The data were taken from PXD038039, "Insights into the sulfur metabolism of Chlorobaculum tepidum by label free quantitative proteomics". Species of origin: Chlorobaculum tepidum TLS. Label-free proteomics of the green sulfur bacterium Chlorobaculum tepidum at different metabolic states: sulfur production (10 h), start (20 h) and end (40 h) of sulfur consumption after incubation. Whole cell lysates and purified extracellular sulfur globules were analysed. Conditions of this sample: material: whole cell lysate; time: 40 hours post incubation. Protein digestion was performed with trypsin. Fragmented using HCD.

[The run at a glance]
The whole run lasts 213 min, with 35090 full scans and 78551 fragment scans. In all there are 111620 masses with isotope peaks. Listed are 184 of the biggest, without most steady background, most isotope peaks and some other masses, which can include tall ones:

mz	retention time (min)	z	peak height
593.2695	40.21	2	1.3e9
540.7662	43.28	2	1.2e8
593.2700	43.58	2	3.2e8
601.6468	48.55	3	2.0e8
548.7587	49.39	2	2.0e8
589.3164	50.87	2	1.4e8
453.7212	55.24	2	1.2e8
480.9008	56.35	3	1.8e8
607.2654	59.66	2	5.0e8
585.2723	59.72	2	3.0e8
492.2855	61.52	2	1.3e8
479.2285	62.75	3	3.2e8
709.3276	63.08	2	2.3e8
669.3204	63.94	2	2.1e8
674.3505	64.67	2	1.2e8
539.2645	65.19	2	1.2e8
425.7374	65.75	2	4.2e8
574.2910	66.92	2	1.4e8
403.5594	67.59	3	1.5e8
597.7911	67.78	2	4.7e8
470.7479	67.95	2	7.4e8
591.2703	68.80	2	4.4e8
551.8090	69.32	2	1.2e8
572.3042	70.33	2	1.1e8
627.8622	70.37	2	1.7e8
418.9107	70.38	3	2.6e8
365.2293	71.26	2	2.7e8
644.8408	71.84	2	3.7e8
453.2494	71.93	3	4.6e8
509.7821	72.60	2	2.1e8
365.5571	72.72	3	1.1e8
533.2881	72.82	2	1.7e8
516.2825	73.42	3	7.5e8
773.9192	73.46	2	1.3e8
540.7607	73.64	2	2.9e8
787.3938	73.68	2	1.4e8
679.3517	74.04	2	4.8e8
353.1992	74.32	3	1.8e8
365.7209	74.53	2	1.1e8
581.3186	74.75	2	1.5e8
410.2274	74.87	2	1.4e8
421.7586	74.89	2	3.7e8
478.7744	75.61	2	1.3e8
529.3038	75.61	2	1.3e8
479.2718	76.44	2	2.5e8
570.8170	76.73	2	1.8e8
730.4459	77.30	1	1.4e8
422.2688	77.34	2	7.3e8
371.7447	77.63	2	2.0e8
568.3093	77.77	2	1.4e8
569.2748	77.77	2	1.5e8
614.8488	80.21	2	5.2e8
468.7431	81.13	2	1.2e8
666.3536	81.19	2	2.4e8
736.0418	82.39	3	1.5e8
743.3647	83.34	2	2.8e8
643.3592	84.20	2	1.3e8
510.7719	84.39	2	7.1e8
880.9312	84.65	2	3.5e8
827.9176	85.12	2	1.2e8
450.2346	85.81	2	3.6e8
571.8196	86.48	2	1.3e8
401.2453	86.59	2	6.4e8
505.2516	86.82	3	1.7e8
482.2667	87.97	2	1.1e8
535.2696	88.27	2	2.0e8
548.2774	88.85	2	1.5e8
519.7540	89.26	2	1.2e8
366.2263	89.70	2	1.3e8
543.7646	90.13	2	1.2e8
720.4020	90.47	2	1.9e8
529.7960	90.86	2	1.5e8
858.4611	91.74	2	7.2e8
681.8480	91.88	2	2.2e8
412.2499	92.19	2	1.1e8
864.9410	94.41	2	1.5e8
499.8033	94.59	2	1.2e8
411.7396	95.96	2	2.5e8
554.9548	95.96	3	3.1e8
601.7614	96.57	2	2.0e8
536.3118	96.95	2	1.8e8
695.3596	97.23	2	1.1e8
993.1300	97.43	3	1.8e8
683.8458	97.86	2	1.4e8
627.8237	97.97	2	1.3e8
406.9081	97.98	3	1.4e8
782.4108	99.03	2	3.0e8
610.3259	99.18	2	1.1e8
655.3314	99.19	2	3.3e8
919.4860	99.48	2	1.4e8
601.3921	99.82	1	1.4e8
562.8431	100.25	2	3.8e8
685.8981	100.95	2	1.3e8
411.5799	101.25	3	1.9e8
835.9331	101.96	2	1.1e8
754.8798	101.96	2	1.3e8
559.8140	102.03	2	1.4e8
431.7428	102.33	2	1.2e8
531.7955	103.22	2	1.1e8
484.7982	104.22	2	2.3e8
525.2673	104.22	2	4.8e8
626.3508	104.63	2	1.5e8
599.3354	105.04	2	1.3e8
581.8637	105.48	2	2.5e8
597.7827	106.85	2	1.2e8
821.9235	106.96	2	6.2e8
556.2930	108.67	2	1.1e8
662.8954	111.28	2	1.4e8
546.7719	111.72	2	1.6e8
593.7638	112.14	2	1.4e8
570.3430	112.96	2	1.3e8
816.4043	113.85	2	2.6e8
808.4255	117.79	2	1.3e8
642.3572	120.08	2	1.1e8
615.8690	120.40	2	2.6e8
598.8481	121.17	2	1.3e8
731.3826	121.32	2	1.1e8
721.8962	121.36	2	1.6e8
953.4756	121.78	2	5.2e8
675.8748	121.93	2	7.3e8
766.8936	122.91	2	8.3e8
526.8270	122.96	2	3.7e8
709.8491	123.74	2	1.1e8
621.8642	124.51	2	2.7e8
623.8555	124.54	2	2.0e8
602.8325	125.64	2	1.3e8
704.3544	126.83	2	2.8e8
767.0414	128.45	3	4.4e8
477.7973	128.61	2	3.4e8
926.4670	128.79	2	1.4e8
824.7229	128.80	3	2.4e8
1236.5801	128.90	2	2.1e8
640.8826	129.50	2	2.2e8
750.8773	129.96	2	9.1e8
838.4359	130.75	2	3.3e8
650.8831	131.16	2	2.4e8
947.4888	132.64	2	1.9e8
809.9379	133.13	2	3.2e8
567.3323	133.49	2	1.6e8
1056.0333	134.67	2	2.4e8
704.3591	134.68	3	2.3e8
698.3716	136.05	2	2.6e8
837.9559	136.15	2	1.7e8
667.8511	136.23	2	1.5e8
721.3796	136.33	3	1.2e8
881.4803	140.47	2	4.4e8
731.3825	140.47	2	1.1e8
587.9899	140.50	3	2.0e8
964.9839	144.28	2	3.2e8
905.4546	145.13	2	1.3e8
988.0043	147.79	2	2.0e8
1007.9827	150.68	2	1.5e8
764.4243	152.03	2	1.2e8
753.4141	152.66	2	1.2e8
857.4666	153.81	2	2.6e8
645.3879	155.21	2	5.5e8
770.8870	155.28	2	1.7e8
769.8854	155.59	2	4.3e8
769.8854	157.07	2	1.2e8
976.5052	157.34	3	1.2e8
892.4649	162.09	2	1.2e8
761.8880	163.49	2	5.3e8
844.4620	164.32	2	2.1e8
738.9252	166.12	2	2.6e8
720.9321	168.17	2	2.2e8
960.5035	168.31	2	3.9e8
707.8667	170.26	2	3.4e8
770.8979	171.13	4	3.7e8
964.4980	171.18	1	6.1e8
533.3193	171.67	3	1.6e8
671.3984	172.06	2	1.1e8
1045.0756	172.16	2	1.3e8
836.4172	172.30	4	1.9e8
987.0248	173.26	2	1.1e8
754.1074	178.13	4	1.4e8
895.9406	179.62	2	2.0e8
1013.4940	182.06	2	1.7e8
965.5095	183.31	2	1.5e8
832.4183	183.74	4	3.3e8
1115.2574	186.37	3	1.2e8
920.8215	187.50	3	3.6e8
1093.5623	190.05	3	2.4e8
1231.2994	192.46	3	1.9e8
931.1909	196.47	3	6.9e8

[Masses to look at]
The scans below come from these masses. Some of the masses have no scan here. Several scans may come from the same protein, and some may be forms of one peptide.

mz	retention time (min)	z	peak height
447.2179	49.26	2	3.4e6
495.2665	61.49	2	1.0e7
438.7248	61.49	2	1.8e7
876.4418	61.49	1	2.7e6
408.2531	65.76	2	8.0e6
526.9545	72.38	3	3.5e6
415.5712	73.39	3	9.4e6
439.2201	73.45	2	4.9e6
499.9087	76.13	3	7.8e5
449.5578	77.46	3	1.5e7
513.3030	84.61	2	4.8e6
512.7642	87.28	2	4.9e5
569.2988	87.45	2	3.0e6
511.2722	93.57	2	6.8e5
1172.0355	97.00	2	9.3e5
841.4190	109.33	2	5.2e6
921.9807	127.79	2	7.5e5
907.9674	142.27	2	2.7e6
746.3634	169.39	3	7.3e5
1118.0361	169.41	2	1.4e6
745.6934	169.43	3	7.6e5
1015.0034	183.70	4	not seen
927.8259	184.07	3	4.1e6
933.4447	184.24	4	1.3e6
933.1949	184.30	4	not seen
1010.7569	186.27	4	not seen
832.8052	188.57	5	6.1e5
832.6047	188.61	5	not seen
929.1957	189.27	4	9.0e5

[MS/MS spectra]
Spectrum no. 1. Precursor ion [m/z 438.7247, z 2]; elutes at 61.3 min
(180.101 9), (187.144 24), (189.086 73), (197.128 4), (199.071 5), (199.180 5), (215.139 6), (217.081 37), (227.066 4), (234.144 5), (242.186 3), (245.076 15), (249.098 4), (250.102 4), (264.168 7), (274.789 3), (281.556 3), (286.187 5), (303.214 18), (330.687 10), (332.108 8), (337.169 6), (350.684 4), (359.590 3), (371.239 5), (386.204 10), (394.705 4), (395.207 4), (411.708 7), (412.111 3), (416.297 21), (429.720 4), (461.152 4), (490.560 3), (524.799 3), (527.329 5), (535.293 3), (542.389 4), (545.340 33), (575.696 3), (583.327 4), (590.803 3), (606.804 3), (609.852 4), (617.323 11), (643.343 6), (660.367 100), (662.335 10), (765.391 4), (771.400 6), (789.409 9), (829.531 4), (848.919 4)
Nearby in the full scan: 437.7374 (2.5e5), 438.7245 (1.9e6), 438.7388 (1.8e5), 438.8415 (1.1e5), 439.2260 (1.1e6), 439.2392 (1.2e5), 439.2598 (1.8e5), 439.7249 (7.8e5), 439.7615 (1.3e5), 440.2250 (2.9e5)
Matched peaks:
* 303.214 = y2
* 416.297 = y3
* 545.340 = y4
* 660.367 = y5
* 330.687 = y5²⁺
* 789.409 = y6
* 395.207 = y6²⁺
* 217.081 = b2
* 332.108 = b3
* 461.152 = b4
* 286.187 = y2-NH3
* 527.329 = y4-H2O
* 264.168 = y4-H2O²⁺
* 643.343 = y5-NH3
* 771.400 = y6-H2O
* 386.204 = y6-H2O²⁺
* 199.071 = b2-H2O
* 189.086 = a2
* 429.720 = p-H2O²⁺
* 227.066 = int(ED-H2O)
* 242.186 = int(LK)
* 245.076 = int(ED)
Ranked matches:
#1 SEDELKR (confident, 98%)
From: Ribosome-recycling factor (frr, Q8KC49)

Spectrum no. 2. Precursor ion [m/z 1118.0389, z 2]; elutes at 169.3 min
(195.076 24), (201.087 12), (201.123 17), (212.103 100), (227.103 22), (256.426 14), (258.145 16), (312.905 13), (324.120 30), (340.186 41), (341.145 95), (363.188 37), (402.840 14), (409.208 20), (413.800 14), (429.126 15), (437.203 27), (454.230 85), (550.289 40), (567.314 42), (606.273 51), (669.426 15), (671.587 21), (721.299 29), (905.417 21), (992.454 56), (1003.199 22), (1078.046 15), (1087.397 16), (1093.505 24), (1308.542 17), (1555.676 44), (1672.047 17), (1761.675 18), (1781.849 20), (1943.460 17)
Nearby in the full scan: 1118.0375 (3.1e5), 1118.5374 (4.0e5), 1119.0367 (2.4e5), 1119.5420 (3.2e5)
Matched peaks:
* 363.188 = y3
* 606.273 = y5
* 721.299 = y6
* 905.417 = y8
* 992.454 = y9
* 1093.505 = y10
* 1555.676 = y14
* 1781.849 = y16
* 212.103 = b2
* 341.145 = b3
* 454.230 = b4
* 567.314 = b5
* 258.145 = y2-H2O
* 195.076 = b2-NH3
* 324.120 = b3-NH3
* 437.203 = b4-NH3
* 550.289 = b5-NH3
* 201.087 = int(EA)
* 227.103 = int(PE)
* 340.186 = int(PEL)
Ranked matches:
#1 NPELLIFDEATSALDNESEK (confident, 99%)
From: ABC transporter, ATP-binding protein (CT0215, Q8KFV5)

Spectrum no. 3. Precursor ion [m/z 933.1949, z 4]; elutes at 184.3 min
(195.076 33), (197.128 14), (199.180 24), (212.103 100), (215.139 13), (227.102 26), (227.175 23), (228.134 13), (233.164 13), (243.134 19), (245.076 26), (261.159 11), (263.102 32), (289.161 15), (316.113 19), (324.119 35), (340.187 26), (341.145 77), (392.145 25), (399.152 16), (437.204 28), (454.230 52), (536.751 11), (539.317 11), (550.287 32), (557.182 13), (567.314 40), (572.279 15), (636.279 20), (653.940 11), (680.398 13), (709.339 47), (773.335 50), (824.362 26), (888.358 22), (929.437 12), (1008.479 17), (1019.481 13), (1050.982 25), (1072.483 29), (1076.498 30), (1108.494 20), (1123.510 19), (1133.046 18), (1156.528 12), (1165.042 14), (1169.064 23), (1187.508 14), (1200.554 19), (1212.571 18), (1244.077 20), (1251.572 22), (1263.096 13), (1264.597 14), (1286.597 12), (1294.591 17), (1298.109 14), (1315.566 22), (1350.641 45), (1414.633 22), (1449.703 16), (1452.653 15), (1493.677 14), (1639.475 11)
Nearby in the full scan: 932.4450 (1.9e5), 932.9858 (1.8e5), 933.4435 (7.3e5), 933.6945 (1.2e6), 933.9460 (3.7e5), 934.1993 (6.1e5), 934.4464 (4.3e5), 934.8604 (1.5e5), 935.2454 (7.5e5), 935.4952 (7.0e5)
Relative to scan 2, the neutral mass is about 1494.69 Da heavier. The peaks in common include scan 2's b2, b3, b4 and b5.
Matched peaks:
* 289.161 = y2
* 636.279 = y5
* 773.335 = y6
* 888.358 = y7
* 1072.483 = y9
* 536.751 = y9²⁺
* 1187.508 = y10
* 1315.566 = y11
* 1414.633 = y12
* 929.437 = y16²⁺
* 1050.982 = y18²⁺
* 1108.494 = y19²⁺
* 1165.042 = y20²⁺
* 1200.554 = y21²⁺
* 1244.077 = y22²⁺
* 1294.591 = y23²⁺
* 212.103 = b2
* 341.145 = b3
* 454.230 = b4
* 567.314 = b5
* 680.398 = b6
* 572.279 = y5-CH4SO
* 709.339 = y6-CH4SO
* 824.362 = y7-CH4SO
* 1008.479 = y9-CH4SO
* 1123.510 = y10-CH4SO
* 1251.572 = y11-CH4SO
* 1350.641 = y12-CH4SO
* 1449.703 = y13-CH4SO
* 1076.498 = y19-CH4SO²⁺
* 1133.046 = y20-CH4SO²⁺
* 1156.528 = y20-NH3²⁺
* 195.076 = b2-NH3
* 324.119 = b3-NH3
* 437.204 = b4-NH3
* 550.287 = b5-NH3
* 539.317 = a5
* 199.180 = int(LL-CO)
* 215.139 = int(EL-CO)
* 227.102 = int(PE)
* 227.175 = int(LL)
* 228.134 = int(VQ)
* 233.164 = int(IF-CO)
* 243.134 = int(EL)
* 245.076 = int(DE)
* 261.159 = int(IF)
* 263.102 = int(FD)
* 316.113 = int(DEA)
* 340.187 = int(PEL)
* 392.145 = int(FDE)
Ranked matches:
#1 NPELLIFDEATSALDNESEKVVQDAIDHAM(ox)ENR (confident, 99%)
From: ABC transporter, ATP-binding protein (CT0215, Q8KFV5)

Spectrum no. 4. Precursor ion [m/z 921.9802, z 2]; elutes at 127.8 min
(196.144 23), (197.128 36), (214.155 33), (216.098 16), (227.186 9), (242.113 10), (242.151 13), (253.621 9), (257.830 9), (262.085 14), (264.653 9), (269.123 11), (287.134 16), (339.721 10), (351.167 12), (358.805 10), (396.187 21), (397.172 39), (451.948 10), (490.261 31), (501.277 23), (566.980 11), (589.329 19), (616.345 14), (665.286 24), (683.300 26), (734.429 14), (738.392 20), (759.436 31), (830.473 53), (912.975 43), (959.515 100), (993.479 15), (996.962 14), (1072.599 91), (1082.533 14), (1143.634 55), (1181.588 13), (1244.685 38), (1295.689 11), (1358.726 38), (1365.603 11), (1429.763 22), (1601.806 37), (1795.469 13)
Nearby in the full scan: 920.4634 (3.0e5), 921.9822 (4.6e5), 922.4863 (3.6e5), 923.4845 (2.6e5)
Matched peaks:
* 490.261 = y4
* 589.329 = y5
* 759.436 = y7
* 830.473 = y8
* 959.515 = y9
* 1072.599 = y10
* 1143.634 = y11
* 1244.685 = y12
* 1358.726 = y13
* 1429.763 = y14
* 1601.806 = y16
* 242.151 = b2
* 287.134 = y2-NH3
* 396.187 = b4-H2O
* 397.172 = b4-NH3
* 683.300 = b7-NH3
* 214.155 = a2
* 912.975 = p-H2O²⁺
* 216.098 = int(NT)
Ranked matches:
#1 QLGDANTAIEAGLVSVER (confident, 99%)
From: ABC transporter, ATP-binding protein (CT0215, Q8KFV5)

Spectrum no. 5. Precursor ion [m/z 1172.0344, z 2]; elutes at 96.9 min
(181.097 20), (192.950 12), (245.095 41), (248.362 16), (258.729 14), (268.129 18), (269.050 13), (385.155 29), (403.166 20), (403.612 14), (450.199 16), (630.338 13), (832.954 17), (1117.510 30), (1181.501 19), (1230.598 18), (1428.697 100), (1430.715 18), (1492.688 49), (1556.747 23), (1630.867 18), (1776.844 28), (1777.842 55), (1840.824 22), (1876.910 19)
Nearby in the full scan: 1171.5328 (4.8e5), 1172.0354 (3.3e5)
Matched peaks: none
Ranked matches: none found

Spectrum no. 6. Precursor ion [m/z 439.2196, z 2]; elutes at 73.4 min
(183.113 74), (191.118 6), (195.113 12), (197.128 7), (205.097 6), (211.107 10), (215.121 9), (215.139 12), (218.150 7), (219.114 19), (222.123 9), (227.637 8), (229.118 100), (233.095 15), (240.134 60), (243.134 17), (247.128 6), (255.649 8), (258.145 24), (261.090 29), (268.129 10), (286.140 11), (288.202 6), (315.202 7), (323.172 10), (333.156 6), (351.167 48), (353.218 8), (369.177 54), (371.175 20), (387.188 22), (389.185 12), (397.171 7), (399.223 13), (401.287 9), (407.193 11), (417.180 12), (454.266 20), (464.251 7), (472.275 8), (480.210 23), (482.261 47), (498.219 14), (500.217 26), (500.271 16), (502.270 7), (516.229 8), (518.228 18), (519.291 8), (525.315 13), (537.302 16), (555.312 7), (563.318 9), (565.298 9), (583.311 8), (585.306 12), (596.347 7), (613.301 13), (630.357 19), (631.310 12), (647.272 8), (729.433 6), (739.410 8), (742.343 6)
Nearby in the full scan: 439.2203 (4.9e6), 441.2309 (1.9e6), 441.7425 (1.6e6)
Matched peaks:
* 247.128 = y2
* 258.145 = b2
* 387.188 = b3
* 500.271 = b4
* 631.310 = b5
* 229.118 = y2-H2O
* 240.134 = b2-H2O
* 369.177 = b3-H2O
* 482.261 = b4-H2O
* 613.301 = b5-H2O
* 742.343 = b6-H2O
* 472.275 = a4
* 502.270 = int(KEIM)
Ranked matches:
#1 EKEIMEV (probable, 95%)
From: Ribosome-recycling factor (frr, Q8KC49)

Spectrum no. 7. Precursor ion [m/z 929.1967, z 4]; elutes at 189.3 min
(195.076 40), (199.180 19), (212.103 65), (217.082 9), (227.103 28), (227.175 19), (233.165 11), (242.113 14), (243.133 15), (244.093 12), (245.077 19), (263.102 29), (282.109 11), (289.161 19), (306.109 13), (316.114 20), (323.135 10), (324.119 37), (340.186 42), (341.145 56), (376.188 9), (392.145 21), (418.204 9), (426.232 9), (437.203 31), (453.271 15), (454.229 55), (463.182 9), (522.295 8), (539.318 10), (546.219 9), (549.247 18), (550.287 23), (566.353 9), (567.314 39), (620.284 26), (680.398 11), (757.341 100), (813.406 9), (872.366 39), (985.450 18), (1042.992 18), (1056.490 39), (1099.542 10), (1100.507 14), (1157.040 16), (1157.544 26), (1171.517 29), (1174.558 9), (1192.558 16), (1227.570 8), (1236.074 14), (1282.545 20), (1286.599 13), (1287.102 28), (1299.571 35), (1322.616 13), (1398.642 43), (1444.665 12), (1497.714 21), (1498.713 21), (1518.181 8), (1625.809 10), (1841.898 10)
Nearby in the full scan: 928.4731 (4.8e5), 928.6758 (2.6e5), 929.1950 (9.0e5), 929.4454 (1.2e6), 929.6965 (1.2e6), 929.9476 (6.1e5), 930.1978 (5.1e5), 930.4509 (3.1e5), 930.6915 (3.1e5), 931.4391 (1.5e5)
Against scan 3, the neutral mass is about 15.99 Da lighter. Shared peaks include scan 3's b2, b3, b4, b5, b6 and y2. Shifted by that mass: scan 3's y5 to 620.284, y6 to 757.341, y7 to 872.366, y9 to 1056.490, y10 to 1171.517.
Matched peaks:
* 289.161 = y2
* 418.204 = y3
* 549.247 = y4
* 620.284 = y5
* 757.341 = y6
* 872.366 = y7
* 985.450 = y8
* 1056.490 = y9
* 1171.517 = y10
* 1299.571 = y11
* 1398.642 = y12
* 1497.714 = y13
* 1625.809 = y14
* 813.406 = y14²⁺
* 1042.992 = y18²⁺
* 1100.507 = y19²⁺
* 1157.040 = y20²⁺
* 1192.558 = y21²⁺
* 1236.074 = y22²⁺
* 1286.599 = y23²⁺
* 212.103 = b2
* 341.145 = b3
* 454.229 = b4
* 567.314 = b5
* 680.398 = b6
* 1282.545 = y11-NH3
* 1227.570 = y22-NH3²⁺
* 195.076 = b2-NH3
* 323.135 = b3-H2O
* 324.119 = b3-NH3
* 437.203 = b4-NH3
* 550.287 = b5-NH3
* 426.232 = a4
* 539.318 = a5
* 199.180 = int(LL-CO)
* 217.082 = int(ES)
* 227.103 = int(PE)
* 227.175 = int(LL)
* 243.133 = int(EL)
* 244.093 = int(NE)
* 245.077 = int(DE)
* 263.102 = int(FD)
* 316.114 = int(DEA)
* 340.186 = int(PEL)
* 376.188 = int(IFD)
* 392.145 = int(FDE)
* 453.271 = int(PELL)
* 463.182 = int(FDEA)
* 566.353 = int(PELLI)
* 1157.544 = y20²⁺ M+1
* 1287.102 = y23²⁺ M+1
* 1498.713 = y13 M+1
Ranked matches:
#1 NPELLIFDEATSALDNESEKVVQDAIDHAMENR (confident, 99%)
From: ABC transporter, ATP-binding protein (CT0215, Q8KFV5)

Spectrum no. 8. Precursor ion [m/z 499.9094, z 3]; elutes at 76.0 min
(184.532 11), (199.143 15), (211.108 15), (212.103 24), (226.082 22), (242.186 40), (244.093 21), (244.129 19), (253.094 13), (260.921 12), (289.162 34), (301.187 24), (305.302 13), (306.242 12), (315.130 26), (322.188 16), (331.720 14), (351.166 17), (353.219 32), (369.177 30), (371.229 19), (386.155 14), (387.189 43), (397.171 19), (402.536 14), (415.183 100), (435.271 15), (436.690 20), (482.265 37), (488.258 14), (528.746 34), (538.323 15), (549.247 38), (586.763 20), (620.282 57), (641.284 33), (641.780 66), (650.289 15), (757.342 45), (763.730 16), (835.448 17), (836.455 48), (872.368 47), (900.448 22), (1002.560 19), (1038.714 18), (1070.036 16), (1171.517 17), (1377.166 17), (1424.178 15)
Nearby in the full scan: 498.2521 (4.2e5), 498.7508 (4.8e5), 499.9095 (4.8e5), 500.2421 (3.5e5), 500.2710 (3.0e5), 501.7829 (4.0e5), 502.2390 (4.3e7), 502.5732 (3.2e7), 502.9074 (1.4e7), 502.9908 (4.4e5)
Relative to scan 7, the neutral mass is about 2216.05 Da lighter. Shared peaks include that scan's y2, y4, y5, y6, y7 and y10.
Matched peaks:
* 289.162 = y2
* 549.247 = y4
* 620.282 = y5
* 757.342 = y6
* 872.368 = y7
* 436.690 = y7²⁺
* 528.746 = y9²⁺
* 1171.517 = y10
* 650.289 = y11²⁺
* 199.143 = b2
* 641.284 = y11-H2O²⁺
* 641.780 = y11-NH3²⁺
* 315.130 = int(QDA)
* 415.183 = int(DAID)
Ranked matches:
#1 VVQDAIDHAMENR (confident, 99%)
From: ABC transporter, ATP-binding protein (CT0215, Q8KFV5)

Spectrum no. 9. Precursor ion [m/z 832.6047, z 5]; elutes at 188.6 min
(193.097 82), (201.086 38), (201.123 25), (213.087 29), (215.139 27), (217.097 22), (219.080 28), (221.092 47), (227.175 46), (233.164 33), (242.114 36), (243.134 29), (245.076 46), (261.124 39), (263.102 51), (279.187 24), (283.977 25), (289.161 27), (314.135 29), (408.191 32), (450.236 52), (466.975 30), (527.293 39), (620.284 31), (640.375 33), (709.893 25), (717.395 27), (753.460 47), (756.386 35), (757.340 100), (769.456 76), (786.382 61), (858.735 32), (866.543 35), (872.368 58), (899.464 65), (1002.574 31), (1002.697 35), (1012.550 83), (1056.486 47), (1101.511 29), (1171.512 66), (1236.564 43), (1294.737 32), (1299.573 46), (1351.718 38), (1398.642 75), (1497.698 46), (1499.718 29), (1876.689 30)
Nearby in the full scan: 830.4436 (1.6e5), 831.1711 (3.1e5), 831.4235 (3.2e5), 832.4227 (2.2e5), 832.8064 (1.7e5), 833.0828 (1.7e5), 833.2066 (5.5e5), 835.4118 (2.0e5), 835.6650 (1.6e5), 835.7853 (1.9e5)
Against scan 7, this peptide measures about 445.23 Da heavier. Recurring here: scan 7's y5, y6, y7, y9, y10, y11, y12 and y13. Moved by the same mass: scan 7's b3 to 786.382 (b7 here), b4 to 899.464 (b8 here), b5 to 1012.550 (b9 here).
Matched peaks:
* 289.161 = y2
* 620.284 = y5
* 757.340 = y6
* 872.368 = y7
* 1056.486 = y9
* 1171.512 = y10
* 1299.573 = y11
* 1398.642 = y12
* 1497.698 = y13
* 219.080 = b2
* 786.382 = b7
* 899.464 = b8
* 450.236 = b8²⁺
* 1012.550 = b9
Ranked matches:
#1 AM(ox)VKNPELLIFDEATSALDNESEKVVQDAIDHAMENR (probable, 90%)
From: ABC transporter, ATP-binding protein (CT0215, Q8KFV5)

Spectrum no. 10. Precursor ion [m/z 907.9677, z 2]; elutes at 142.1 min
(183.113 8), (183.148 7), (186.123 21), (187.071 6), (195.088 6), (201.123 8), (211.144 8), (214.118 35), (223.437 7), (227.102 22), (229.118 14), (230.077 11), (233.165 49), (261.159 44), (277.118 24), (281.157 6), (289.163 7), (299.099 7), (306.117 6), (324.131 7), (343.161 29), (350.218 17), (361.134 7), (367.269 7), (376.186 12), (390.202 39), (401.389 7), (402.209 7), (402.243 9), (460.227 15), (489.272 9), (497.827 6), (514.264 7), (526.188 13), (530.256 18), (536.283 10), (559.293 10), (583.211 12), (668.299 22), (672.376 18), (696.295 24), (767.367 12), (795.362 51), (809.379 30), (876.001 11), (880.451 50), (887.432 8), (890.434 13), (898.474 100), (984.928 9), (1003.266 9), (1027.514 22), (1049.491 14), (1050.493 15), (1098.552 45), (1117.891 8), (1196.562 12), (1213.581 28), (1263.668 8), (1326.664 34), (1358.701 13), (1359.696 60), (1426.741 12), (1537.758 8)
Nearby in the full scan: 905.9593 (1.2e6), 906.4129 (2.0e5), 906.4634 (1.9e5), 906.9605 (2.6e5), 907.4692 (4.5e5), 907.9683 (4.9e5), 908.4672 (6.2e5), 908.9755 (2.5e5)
Matched peaks:
* 289.163 = y2
* 460.227 = y4
* 559.293 = y5
* 672.376 = y6
* 898.474 = y8
* 1027.514 = y9
* 514.264 = y9²⁺
* 1098.552 = y10
* 1213.581 = y11
* 1326.664 = y12
* 261.159 = b2
* 390.202 = b3
* 489.272 = b4
* 1196.562 = y11-NH3
* 1537.758 = y14-NH3
* 233.165 = a2
* 187.071 = int(DA)
* 201.123 = int(EV-CO)
* 227.102 = int(EP)
* 229.118 = int(EV)
* 277.118 = int(FE)
* 376.186 = int(FEV)
Ranked matches:
#1 LFEVLDAEPEIVNGNR (confident, 99%)
From: ABC transporter, ATP-binding protein (CT0215, Q8KFV5)
Probably mixed in: NVELPLVYAGVEPEER (2+), giving b2 214.118, b3 343.161, y4 530.256, y9 1049.491, y12 1358.701

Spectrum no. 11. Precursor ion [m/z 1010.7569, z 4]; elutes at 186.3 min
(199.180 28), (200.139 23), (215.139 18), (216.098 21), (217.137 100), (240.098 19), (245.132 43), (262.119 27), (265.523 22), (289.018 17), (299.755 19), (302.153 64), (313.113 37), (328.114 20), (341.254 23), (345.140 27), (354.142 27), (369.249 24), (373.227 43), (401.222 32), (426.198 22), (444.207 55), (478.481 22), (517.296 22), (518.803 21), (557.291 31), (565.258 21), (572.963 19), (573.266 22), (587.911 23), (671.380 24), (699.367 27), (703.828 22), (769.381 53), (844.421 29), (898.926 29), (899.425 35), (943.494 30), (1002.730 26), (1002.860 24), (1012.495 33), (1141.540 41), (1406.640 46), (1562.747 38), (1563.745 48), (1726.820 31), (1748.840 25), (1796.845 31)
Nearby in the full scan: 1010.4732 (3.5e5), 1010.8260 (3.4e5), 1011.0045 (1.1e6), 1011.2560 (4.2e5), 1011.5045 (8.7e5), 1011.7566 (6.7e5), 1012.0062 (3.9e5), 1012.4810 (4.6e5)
Matched peaks:
* 517.296 = y4
* 769.381 = y6
* 1406.640 = y11
* 703.828 = y11²⁺
* 1562.747 = y13
* 1796.845 = y15
* 898.926 = y15²⁺
* 1012.495 = y17²⁺
* 245.132 = b2
* 302.153 = b3
* 401.222 = b4
* 844.421 = b8
* 943.494 = b9
* 217.137 = a2
* 373.227 = a4
* 345.140 = int(SQE)
* 369.249 = int(IGVV)
* 444.207 = int(VSQE)
* 899.425 = y15²⁺ M+1
* 1563.745 = y13 M+1
Ranked matches:
#1 MIGVVSQEVILFNDTIEQNIAYGVHEEIEHDQIEK (probable, 90%)
From: ABC transporter, ATP-binding protein (CT0215, Q8KFV5)

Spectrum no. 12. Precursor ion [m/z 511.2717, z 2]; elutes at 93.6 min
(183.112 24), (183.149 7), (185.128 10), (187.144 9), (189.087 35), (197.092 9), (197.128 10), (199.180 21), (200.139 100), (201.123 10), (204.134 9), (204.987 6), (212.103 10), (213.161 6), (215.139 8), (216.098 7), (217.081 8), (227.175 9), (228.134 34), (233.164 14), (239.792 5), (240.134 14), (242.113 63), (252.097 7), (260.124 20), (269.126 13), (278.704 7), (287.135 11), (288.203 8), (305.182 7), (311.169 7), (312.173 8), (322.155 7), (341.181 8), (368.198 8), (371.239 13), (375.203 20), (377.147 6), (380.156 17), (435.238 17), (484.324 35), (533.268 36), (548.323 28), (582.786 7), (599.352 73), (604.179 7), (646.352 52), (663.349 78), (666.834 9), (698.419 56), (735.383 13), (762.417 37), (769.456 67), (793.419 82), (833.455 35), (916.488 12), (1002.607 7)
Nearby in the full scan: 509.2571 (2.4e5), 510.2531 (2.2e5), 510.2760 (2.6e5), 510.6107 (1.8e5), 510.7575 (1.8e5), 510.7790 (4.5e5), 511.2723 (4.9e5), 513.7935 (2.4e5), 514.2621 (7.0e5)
Matched peaks:
* 322.155 = y2
* 435.238 = y3
* 548.323 = y4
* 663.349 = y5
* 762.417 = y6
* 833.455 = y7
* 189.087 = b2
* 260.124 = b3
* 371.239 = y3-CH4SO
* 484.324 = y4-CH4SO
* 599.352 = y5-CH4SO
* 698.419 = y6-CH4SO
* 769.456 = y7-CH4SO
* 916.488 = y8-H2O
* 242.113 = b3-H2O
* 341.181 = b4-H2O
Ranked matches:
#1 STAVDLLM(ox)R (confident, 99%)
From: ABC transporter, ATP-binding protein (CT0215, Q8KFV5)
Probably mixed in: NLFLTQER (2+), giving b2 228.134, b3 375.203, y4 533.268, y5 646.352, y6 793.419

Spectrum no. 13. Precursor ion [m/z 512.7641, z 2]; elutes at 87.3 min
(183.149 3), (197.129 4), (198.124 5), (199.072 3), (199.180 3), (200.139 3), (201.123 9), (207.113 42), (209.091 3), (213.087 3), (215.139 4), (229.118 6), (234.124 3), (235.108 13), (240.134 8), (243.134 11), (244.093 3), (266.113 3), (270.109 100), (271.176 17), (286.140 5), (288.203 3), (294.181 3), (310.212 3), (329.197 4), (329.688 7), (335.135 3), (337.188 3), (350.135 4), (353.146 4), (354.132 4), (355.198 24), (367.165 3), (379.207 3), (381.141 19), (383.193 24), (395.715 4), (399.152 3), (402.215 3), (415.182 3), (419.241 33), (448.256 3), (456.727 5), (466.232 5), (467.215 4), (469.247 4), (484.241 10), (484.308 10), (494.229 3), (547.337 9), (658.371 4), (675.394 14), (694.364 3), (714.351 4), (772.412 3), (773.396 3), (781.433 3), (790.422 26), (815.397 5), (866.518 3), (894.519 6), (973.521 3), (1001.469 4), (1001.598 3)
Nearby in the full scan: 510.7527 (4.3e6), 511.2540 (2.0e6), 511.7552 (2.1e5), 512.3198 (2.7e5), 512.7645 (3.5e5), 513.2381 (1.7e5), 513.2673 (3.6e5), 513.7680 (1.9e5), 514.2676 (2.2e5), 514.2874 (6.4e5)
Matched peaks: none
Ranked matches: none found

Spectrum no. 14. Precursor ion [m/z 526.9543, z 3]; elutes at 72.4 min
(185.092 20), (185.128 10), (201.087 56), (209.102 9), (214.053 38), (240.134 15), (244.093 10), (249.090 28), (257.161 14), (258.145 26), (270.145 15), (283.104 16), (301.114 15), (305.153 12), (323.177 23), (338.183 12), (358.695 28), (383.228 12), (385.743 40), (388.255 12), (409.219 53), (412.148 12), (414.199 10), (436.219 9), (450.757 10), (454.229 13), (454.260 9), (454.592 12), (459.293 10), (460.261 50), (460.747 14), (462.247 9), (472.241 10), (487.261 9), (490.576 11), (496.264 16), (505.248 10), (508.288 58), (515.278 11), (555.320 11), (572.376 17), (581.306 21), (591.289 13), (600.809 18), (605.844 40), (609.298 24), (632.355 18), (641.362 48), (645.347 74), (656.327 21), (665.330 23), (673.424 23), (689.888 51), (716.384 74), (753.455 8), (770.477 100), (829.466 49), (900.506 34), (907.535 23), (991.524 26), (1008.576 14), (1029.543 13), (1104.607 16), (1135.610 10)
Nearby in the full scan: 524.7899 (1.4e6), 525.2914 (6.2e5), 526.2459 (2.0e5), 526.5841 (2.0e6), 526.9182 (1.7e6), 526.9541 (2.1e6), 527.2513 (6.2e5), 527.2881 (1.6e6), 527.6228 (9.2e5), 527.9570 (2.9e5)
Matched peaks:
* 388.255 = y3
* 459.293 = y4
* 572.376 = y5
* 673.424 = y6
* 770.477 = y7
* 385.743 = y7²⁺
* 907.535 = y8
* 1008.576 = y9
* 555.320 = y10²⁺
* 605.844 = y11²⁺
* 641.362 = y12²⁺
* 689.888 = y13²⁺
* 460.261 = y13³⁺
* 201.087 = b2
* 257.161 = y2-H2O
* 258.145 = y2-NH3
* 753.455 = y7-NH3
* 632.355 = y12-H2O²⁺
* 270.145 = a3
* 383.228 = int(PTLA)
* 472.241 = int(PATTT)
* 609.298 = int(PATTTH)
Ranked matches:
#1 AEPATTTHPTLALQK (confident, 99%)
From: ABC transporter, ATP-binding protein (CT0215, Q8KFV5)
Probably mixed in: TM(ox)EGNEALAHVAYR (3+), giving b2 249.090, y2 338.183, y3 409.219, y4 508.288, y5 645.347, y6 716.384, y7 829.466, y8 900.506, y9 1029.543

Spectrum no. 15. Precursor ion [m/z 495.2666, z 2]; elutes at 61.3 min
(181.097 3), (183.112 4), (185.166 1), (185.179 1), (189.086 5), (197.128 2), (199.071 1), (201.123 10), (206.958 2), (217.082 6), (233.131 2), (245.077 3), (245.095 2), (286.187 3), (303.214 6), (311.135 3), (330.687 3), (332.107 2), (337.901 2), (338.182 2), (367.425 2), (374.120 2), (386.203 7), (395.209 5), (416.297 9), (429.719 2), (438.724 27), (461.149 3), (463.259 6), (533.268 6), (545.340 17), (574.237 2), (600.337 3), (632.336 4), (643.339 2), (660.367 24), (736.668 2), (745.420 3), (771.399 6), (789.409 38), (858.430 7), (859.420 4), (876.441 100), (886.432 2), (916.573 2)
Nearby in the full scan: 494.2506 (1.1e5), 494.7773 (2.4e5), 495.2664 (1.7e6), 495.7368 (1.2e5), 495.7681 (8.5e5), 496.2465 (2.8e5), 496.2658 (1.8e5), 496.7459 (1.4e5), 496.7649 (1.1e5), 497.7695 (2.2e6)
Compared with scan 1, the neutral mass is about 113.08 Da heavier. The two peak together, so the shorter may have broken off the longer in the ion source. Recurring here: scan 1's y2, y3, y4, y5, y5²⁺, y6 and y6²⁺. Shifted by that mass: scan 1's b4 to 574.237 (b5 here).
Matched peaks:
* 303.214 = y2
* 416.297 = y3
* 545.340 = y4
* 660.367 = y5
* 330.687 = y5²⁺
* 789.409 = y6
* 395.209 = y6²⁺
* 876.441 = y7
* 438.724 = y7²⁺
* 201.123 = b2
* 574.237 = b5
* 286.187 = y2-NH3
* 643.339 = y5-NH3
* 771.399 = y6-H2O
* 386.203 = y6-H2O²⁺
* 858.430 = y7-H2O
* 859.420 = y7-NH3
* 429.719 = y7-H2O²⁺
* 183.112 = b2-H2O
* 189.086 = int(SE-CO)
* 199.071 = int(SE-H2O)
* 217.082 = int(SE)
* 245.077 = int(ED)
* 332.107 = int(SED)
* 374.120 = int(EDE)
* 461.149 = int(SEDE)
Ranked matches:
#1 ISEDELKR (confident, 99%)
From: Ribosome-recycling factor (frr, Q8KC49)

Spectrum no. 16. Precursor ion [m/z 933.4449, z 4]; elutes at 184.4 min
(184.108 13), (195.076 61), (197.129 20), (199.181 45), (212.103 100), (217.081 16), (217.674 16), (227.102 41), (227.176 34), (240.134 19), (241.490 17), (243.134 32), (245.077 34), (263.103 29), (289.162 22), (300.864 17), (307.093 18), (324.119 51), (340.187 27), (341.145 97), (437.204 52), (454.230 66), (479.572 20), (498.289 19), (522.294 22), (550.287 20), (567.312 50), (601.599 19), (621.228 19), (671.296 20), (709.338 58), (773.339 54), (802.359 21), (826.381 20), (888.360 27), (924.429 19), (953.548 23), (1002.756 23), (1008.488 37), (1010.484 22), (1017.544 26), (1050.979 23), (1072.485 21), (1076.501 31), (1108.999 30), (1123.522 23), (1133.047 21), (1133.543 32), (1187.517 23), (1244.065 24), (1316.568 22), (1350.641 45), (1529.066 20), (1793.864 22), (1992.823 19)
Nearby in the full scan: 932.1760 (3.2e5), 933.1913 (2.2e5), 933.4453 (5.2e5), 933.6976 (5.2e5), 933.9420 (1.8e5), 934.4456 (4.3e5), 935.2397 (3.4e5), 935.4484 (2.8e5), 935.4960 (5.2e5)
Matched peaks:
* 289.162 = y2
* 773.339 = y6
* 888.360 = y7
* 1072.485 = y9
* 1187.517 = y10
* 1050.979 = y18²⁺
* 1244.065 = y22²⁺
* 212.103 = b2
* 341.145 = b3
* 454.230 = b4
* 567.312 = b5
* 709.338 = y6-CH4SO
* 1008.488 = y9-CH4SO
* 1350.641 = y12-CH4SO
* 195.076 = b2-NH3
* 324.119 = b3-NH3
* 437.204 = b4-NH3
* 550.287 = b5-NH3
* 184.108 = a2
* 199.181 = int(LL-CO)
* 217.081 = int(ES)
* 227.102 = int(PE)
* 227.176 = int(LL)
* 243.134 = int(EL)
* 245.077 = int(DE)
* 263.103 = int(FD)
* 340.187 = int(PEL)
Ranked matches:
#1 NPELLIFDEATSALDNESEKVVQDAIDHAM(ox)ENR selected as M+1 (probable, 85%)
From: ABC transporter, ATP-binding protein (CT0215, Q8KFV5)

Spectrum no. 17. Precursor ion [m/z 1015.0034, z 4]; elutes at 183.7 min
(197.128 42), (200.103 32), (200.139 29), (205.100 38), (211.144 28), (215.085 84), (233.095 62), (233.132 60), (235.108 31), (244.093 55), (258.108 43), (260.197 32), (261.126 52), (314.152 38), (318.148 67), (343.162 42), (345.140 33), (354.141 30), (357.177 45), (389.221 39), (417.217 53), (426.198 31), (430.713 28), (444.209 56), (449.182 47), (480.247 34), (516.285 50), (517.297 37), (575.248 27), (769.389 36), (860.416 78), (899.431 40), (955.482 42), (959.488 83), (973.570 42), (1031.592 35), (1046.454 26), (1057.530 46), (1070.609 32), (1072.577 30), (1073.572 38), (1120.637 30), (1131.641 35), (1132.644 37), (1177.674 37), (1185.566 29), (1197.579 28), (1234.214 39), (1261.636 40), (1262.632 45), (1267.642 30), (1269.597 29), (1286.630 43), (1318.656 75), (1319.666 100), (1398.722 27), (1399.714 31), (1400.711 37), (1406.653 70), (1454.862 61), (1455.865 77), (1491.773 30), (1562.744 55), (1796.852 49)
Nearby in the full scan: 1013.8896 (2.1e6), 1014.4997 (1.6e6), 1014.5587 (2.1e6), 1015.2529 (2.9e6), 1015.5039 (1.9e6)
Matched peaks:
* 517.297 = y4
* 769.389 = y6
* 1269.597 = y10
* 1406.653 = y11
* 1562.744 = y13
* 1796.852 = y15
* 955.482 = y16²⁺
* 1197.579 = y20²⁺
* 261.126 = b2
* 318.148 = b3
* 417.217 = b4
* 516.285 = b5
* 860.416 = b8
* 959.488 = b9
* 1072.577 = b10
* 197.128 = b2-CH4SO
* 233.132 = a2
* 389.221 = a4
* 345.140 = int(SQE)
* 357.177 = int(QEV)
* 444.209 = int(VSQE)
* 1073.572 = b10 M+1
Ranked matches:
#1 M(ox)IGVVSQEVILFNDTIEQNIAYGVHEEIEHDQIEK selected as M+1 (probable, 85%)
From: ABC transporter, ATP-binding protein (CT0215, Q8KFV5)

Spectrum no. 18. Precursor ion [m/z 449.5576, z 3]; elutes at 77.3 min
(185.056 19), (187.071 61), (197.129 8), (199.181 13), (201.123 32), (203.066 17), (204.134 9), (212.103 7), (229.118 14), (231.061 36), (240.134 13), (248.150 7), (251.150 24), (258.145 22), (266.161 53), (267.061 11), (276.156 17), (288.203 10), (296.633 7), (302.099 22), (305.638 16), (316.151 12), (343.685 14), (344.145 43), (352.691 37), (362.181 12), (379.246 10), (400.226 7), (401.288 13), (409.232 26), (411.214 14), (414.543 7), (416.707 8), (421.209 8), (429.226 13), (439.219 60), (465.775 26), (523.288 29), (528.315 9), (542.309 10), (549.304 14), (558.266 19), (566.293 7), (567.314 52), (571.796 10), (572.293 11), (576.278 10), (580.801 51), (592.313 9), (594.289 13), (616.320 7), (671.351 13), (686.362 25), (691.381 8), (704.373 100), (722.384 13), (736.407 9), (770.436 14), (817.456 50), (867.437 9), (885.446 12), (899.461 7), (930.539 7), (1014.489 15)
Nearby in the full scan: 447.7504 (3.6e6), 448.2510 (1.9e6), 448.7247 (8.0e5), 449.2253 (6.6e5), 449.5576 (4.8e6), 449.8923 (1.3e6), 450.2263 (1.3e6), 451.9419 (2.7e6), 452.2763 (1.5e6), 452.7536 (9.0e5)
Matched peaks:
* 276.156 = y2
* 439.219 = y3
* 567.314 = y4
* 704.373 = y5
* 352.691 = y5²⁺
* 817.456 = y6
* 409.232 = y6²⁺
* 930.539 = y7
* 465.775 = y7²⁺
* 523.288 = y8²⁺
* 580.801 = y9²⁺
* 616.320 = y10²⁺
* 411.214 = y10³⁺
* 187.071 = b2
* 302.099 = b3
* 258.145 = y2-H2O
* 421.209 = y3-H2O
* 549.304 = y4-H2O
* 686.362 = y5-H2O
* 343.685 = y5-H2O²⁺
* 400.226 = y6-H2O²⁺
* 571.796 = y9-H2O²⁺
* 572.293 = y9-NH3²⁺
* 201.123 = int(DL-CO)
* 203.066 = int(DD-CO)
* 229.118 = int(DL)
* 231.061 = int(DD)
* 251.150 = int(LH)
* 266.161 = int(HK)
* 344.145 = int(DDL)
* 379.246 = int(LHK)
* 429.226 = int(HKY)
* 542.309 = int(LHKY)
* 558.266 = int(HKYE)
Ranked matches:
#1 DADDLLHKYEK (confident, 99%)
From: Ribosome-recycling factor (frr, Q8KC49)

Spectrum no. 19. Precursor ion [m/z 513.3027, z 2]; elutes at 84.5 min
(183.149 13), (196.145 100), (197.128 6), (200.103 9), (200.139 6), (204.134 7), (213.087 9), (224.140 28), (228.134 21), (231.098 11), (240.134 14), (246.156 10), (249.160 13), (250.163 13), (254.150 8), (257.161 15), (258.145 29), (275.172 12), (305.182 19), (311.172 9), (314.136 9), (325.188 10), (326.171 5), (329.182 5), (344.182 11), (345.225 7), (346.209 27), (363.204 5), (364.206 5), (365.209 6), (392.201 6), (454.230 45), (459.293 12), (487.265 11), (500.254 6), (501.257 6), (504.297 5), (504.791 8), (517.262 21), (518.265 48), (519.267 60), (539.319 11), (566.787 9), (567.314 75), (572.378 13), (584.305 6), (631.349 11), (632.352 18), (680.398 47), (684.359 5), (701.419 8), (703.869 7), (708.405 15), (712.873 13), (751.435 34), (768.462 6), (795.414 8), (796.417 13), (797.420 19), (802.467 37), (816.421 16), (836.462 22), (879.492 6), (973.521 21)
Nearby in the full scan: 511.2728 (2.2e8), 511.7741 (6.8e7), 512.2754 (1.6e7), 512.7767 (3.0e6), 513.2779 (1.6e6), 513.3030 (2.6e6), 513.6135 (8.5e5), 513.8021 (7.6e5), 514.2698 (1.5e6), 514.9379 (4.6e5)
Matched peaks: none
Ranked matches: no reliable match

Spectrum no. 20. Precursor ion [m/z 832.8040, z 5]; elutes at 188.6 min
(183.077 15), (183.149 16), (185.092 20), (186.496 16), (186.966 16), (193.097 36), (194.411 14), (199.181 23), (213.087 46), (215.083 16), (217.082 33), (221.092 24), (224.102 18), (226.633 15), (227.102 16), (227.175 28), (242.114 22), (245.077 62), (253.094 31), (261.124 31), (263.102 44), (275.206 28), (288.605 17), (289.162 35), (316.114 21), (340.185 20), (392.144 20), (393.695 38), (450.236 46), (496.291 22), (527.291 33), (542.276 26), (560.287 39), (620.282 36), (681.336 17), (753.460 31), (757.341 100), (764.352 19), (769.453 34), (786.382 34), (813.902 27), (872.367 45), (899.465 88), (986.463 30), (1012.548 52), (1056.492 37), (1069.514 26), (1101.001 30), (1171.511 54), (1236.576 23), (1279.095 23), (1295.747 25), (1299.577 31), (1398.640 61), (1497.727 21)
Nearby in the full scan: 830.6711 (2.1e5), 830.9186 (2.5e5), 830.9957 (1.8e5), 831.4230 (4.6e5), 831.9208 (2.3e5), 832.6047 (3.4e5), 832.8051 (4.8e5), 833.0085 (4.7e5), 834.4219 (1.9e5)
Relative to scan 9, the neutral mass is about 1.00 Da heavier. The peaks in common include scan 9's y5, y6, y7, y9, y10, y11, y12 and y13.
Matched peaks:
* 289.162 = y2
* 620.282 = y5
* 757.341 = y6
* 872.367 = y7
* 1056.492 = y9
* 1171.511 = y10
* 1299.577 = y11
* 1398.640 = y12
* 1497.727 = y13
* 1101.001 = y19²⁺
* 1236.576 = y22²⁺
* 560.287 = b5
* 786.382 = b7
* 393.695 = b7²⁺
* 899.465 = b8
* 450.236 = b8²⁺
* 1012.548 = b9
* 496.291 = b5-CH4SO
* 542.276 = b5-H2O
* 199.181 = int(LL-CO)
* 217.082 = int(ES)
* 227.102 = int(PE)
* 227.175 = int(LL)
* 245.077 = int(DE)
* 253.094 = int(DH)
* 263.102 = int(FD)
* 316.114 = int(DEA)
* 340.185 = int(PEL)
* 392.144 = int(FDE)
Ranked matches:
#1 AM(ox)VKNPELLIFDEATSALDN(deam)ESEKVVQDAIDHAMENR (likely, 65%)
#2 AM(ox)VKNPELLIFDEATSALDNESEKVVQDAIDHAMENR selected as M+1 (unlikely, 20%)
A deamidated peptide is hard to tell from a heavier isotope of the unmodified one.
From: ABC transporter, ATP-binding protein (CT0215, Q8KFV5)

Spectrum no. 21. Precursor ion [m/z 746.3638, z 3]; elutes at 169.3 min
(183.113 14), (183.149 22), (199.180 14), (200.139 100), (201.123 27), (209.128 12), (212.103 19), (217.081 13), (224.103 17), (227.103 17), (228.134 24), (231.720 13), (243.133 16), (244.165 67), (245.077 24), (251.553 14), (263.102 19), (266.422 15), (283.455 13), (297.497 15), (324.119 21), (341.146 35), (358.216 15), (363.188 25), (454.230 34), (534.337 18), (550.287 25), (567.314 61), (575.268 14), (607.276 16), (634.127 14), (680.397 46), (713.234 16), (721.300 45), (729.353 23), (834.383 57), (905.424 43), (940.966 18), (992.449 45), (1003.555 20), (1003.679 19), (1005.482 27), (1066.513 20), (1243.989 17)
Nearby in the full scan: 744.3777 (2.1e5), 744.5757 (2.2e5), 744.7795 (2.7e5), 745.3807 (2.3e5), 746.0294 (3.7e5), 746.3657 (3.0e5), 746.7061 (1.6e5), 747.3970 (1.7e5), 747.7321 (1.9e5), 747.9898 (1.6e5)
Matched peaks:
* 363.188 = y3
* 721.300 = y6
* 834.383 = y7
* 905.424 = y8
* 992.449 = y9
* 212.103 = b2
* 341.146 = b3
* 454.230 = b4
* 567.314 = b5
* 680.397 = b6
* 324.119 = b3-NH3
* 550.287 = b5-NH3
Ranked matches:
#1 NPELLIFDEATSALDNESEK selected as M+2 (confident, 99%)
From: ABC transporter, ATP-binding protein (CT0215, Q8KFV5)

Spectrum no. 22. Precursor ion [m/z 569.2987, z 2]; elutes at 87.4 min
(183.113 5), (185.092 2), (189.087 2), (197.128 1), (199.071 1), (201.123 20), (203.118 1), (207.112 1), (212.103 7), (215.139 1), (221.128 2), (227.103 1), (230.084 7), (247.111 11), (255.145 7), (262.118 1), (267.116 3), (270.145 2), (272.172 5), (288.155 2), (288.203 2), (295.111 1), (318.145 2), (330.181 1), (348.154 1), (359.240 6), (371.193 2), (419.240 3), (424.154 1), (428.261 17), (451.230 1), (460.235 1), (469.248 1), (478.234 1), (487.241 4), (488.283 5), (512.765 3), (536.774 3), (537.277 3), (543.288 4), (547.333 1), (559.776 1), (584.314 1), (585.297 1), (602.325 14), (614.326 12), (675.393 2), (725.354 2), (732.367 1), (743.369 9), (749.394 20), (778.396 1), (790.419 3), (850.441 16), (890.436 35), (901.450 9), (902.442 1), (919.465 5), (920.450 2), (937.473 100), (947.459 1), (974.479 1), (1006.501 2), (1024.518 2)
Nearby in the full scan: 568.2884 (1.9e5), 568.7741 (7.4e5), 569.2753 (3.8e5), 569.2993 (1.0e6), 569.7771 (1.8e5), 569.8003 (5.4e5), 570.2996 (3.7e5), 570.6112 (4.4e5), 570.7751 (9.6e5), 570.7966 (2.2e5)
Matched peaks:
* 288.203 = y2
* 359.240 = y3
* 488.283 = y4
* 602.325 = y5
* 749.394 = y6
* 850.441 = y7
* 937.473 = y8
* 201.123 = b2
* 288.155 = b3
* 584.314 = y5-H2O
* 585.297 = y5-NH3
* 732.367 = y6-NH3
* 919.465 = y8-H2O
* 920.450 = y8-NH3
* 460.235 = y8-H2O²⁺
* 183.113 = b2-H2O
* 270.145 = b3-H2O
* 371.193 = b4-H2O
* 189.087 = int(ST)
* 262.118 = int(FN)
Ranked matches:
#1 SISTFNEAIR (confident, 99%)
From: ABC transporter, ATP-binding protein (CT0215, Q8KFV5)
Probably mixed in: VM(ox)FEADGVPR (2+), giving b2 247.111, y2 272.172, y4 428.261, y5 543.288, y6 614.326, y7 743.369, y8 890.436

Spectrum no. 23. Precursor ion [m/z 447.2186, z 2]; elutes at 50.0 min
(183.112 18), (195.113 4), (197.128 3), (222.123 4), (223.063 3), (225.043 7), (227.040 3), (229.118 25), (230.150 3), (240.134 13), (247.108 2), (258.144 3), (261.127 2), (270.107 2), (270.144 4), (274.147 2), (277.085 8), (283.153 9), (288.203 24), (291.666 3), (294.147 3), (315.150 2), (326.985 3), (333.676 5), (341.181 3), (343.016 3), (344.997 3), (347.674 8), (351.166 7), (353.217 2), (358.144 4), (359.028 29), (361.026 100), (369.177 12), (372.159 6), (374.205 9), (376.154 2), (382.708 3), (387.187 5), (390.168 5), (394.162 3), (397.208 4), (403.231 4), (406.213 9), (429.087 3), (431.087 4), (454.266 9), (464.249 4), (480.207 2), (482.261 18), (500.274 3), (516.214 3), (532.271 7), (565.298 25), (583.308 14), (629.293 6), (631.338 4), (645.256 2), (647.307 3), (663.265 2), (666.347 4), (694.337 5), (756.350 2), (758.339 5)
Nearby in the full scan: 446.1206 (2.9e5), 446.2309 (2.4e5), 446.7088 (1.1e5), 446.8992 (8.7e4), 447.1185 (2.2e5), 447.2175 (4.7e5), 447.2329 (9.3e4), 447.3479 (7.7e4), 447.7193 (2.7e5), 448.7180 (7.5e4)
Compared with scan 6, the neutral mass is about 16.00 Da heavier. Shared peaks include that scan's b2, b3 and b4. Shifted by that mass: that scan's b5 to 647.307.
Matched peaks:
* 394.162 = y3
* 258.144 = b2
* 387.187 = b3
* 500.274 = b4
* 647.307 = b5
* 229.118 = y2-H2O
* 376.154 = y3-H2O
* 240.134 = b2-H2O
* 369.177 = b3-H2O
* 482.261 = b4-H2O
* 583.308 = b5-CH4SO
* 629.293 = b5-H2O
* 315.150 = b5-H2O²⁺
* 758.339 = b6-H2O
* 230.150 = a2
* 372.159 = int(EIM(ox)-H2O)
* 390.168 = int(EIM(ox))
Ranked matches:
#1 EKEIM(ox)EV (confident, 99%)
From: Ribosome-recycling factor (frr, Q8KC49)

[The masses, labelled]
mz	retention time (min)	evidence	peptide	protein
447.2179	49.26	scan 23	EKEIM(ox)EV	frr
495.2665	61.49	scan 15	ISEDELKR	frr
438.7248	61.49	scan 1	SEDELKR	frr
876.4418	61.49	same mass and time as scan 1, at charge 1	SEDELKR	frr
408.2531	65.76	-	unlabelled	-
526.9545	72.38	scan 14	AEPATTTHPTLALQK	ABC transporter, ATP-binding protein (Q8KFV5)
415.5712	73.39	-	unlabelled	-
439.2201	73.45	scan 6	EKEIMEV	frr
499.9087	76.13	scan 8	VVQDAIDHAMENR	ABC transporter, ATP-binding protein (Q8KFV5)
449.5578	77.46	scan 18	DADDLLHKYEK	frr
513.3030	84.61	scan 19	unlabelled	-
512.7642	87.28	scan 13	unlabelled	-
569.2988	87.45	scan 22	SISTFNEAIR	ABC transporter, ATP-binding protein (Q8KFV5)
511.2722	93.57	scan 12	STAVDLLM(ox)R	ABC transporter, ATP-binding protein (Q8KFV5)
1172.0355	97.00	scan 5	unlabelled	-
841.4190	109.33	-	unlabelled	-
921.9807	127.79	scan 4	QLGDANTAIEAGLVSVER	ABC transporter, ATP-binding protein (Q8KFV5)
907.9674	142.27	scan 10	LFEVLDAEPEIVNGNR	ABC transporter, ATP-binding protein (Q8KFV5)
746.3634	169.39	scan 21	NPELLIFDEATSALDNESEK selected as M+2	ABC transporter, ATP-binding protein (Q8KFV5)
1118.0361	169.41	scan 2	NPELLIFDEATSALDNESEK	ABC transporter, ATP-binding protein (Q8KFV5)
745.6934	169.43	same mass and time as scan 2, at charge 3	NPELLIFDEATSALDNESEK	ABC transporter, ATP-binding protein (Q8KFV5)
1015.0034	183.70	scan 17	M(ox)IGVVSQEVILFNDTIEQNIAYGVHEEIEHDQIEK selected as M+1	ABC transporter, ATP-binding protein (Q8KFV5)
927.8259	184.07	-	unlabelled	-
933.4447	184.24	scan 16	NPELLIFDEATSALDNESEKVVQDAIDHAM(ox)ENR selected as M+1	ABC transporter, ATP-binding protein (Q8KFV5)
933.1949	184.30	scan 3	NPELLIFDEATSALDNESEKVVQDAIDHAM(ox)ENR	ABC transporter, ATP-binding protein (Q8KFV5)
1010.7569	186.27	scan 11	MIGVVSQEVILFNDTIEQNIAYGVHEEIEHDQIEK	ABC transporter, ATP-binding protein (Q8KFV5)
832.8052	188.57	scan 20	AM(ox)VKNPELLIFDEATSALDN(deam)ESEKVVQDAIDHAMENR (uncertain)	ABC transporter, ATP-binding protein (Q8KFV5)
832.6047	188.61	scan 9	AM(ox)VKNPELLIFDEATSALDNESEKVVQDAIDHAMENR	ABC transporter, ATP-binding protein (Q8KFV5)
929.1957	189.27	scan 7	NPELLIFDEATSALDNESEKVVQDAIDHAMENR	ABC transporter, ATP-binding protein (Q8KFV5)

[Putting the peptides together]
- Scans 1, 6, 15, 18 and 23: 4 peptides of Ribosome-recycling factor (frr, Q8KC49). These scans cover residues 149-156, 160-170 and 180-186 of its 186 residues.
- Scans 2, 3, 4, 7, 8, 9, 10, 11, 12, 14, 16, 17, 20, 21 and 22: 10 peptides of ABC transporter, ATP-binding protein (CT0215, Q8KFV5). These scans cover residues 23-37, 326-369, 412-420, 447-481 and 523-559 of its 620 residues.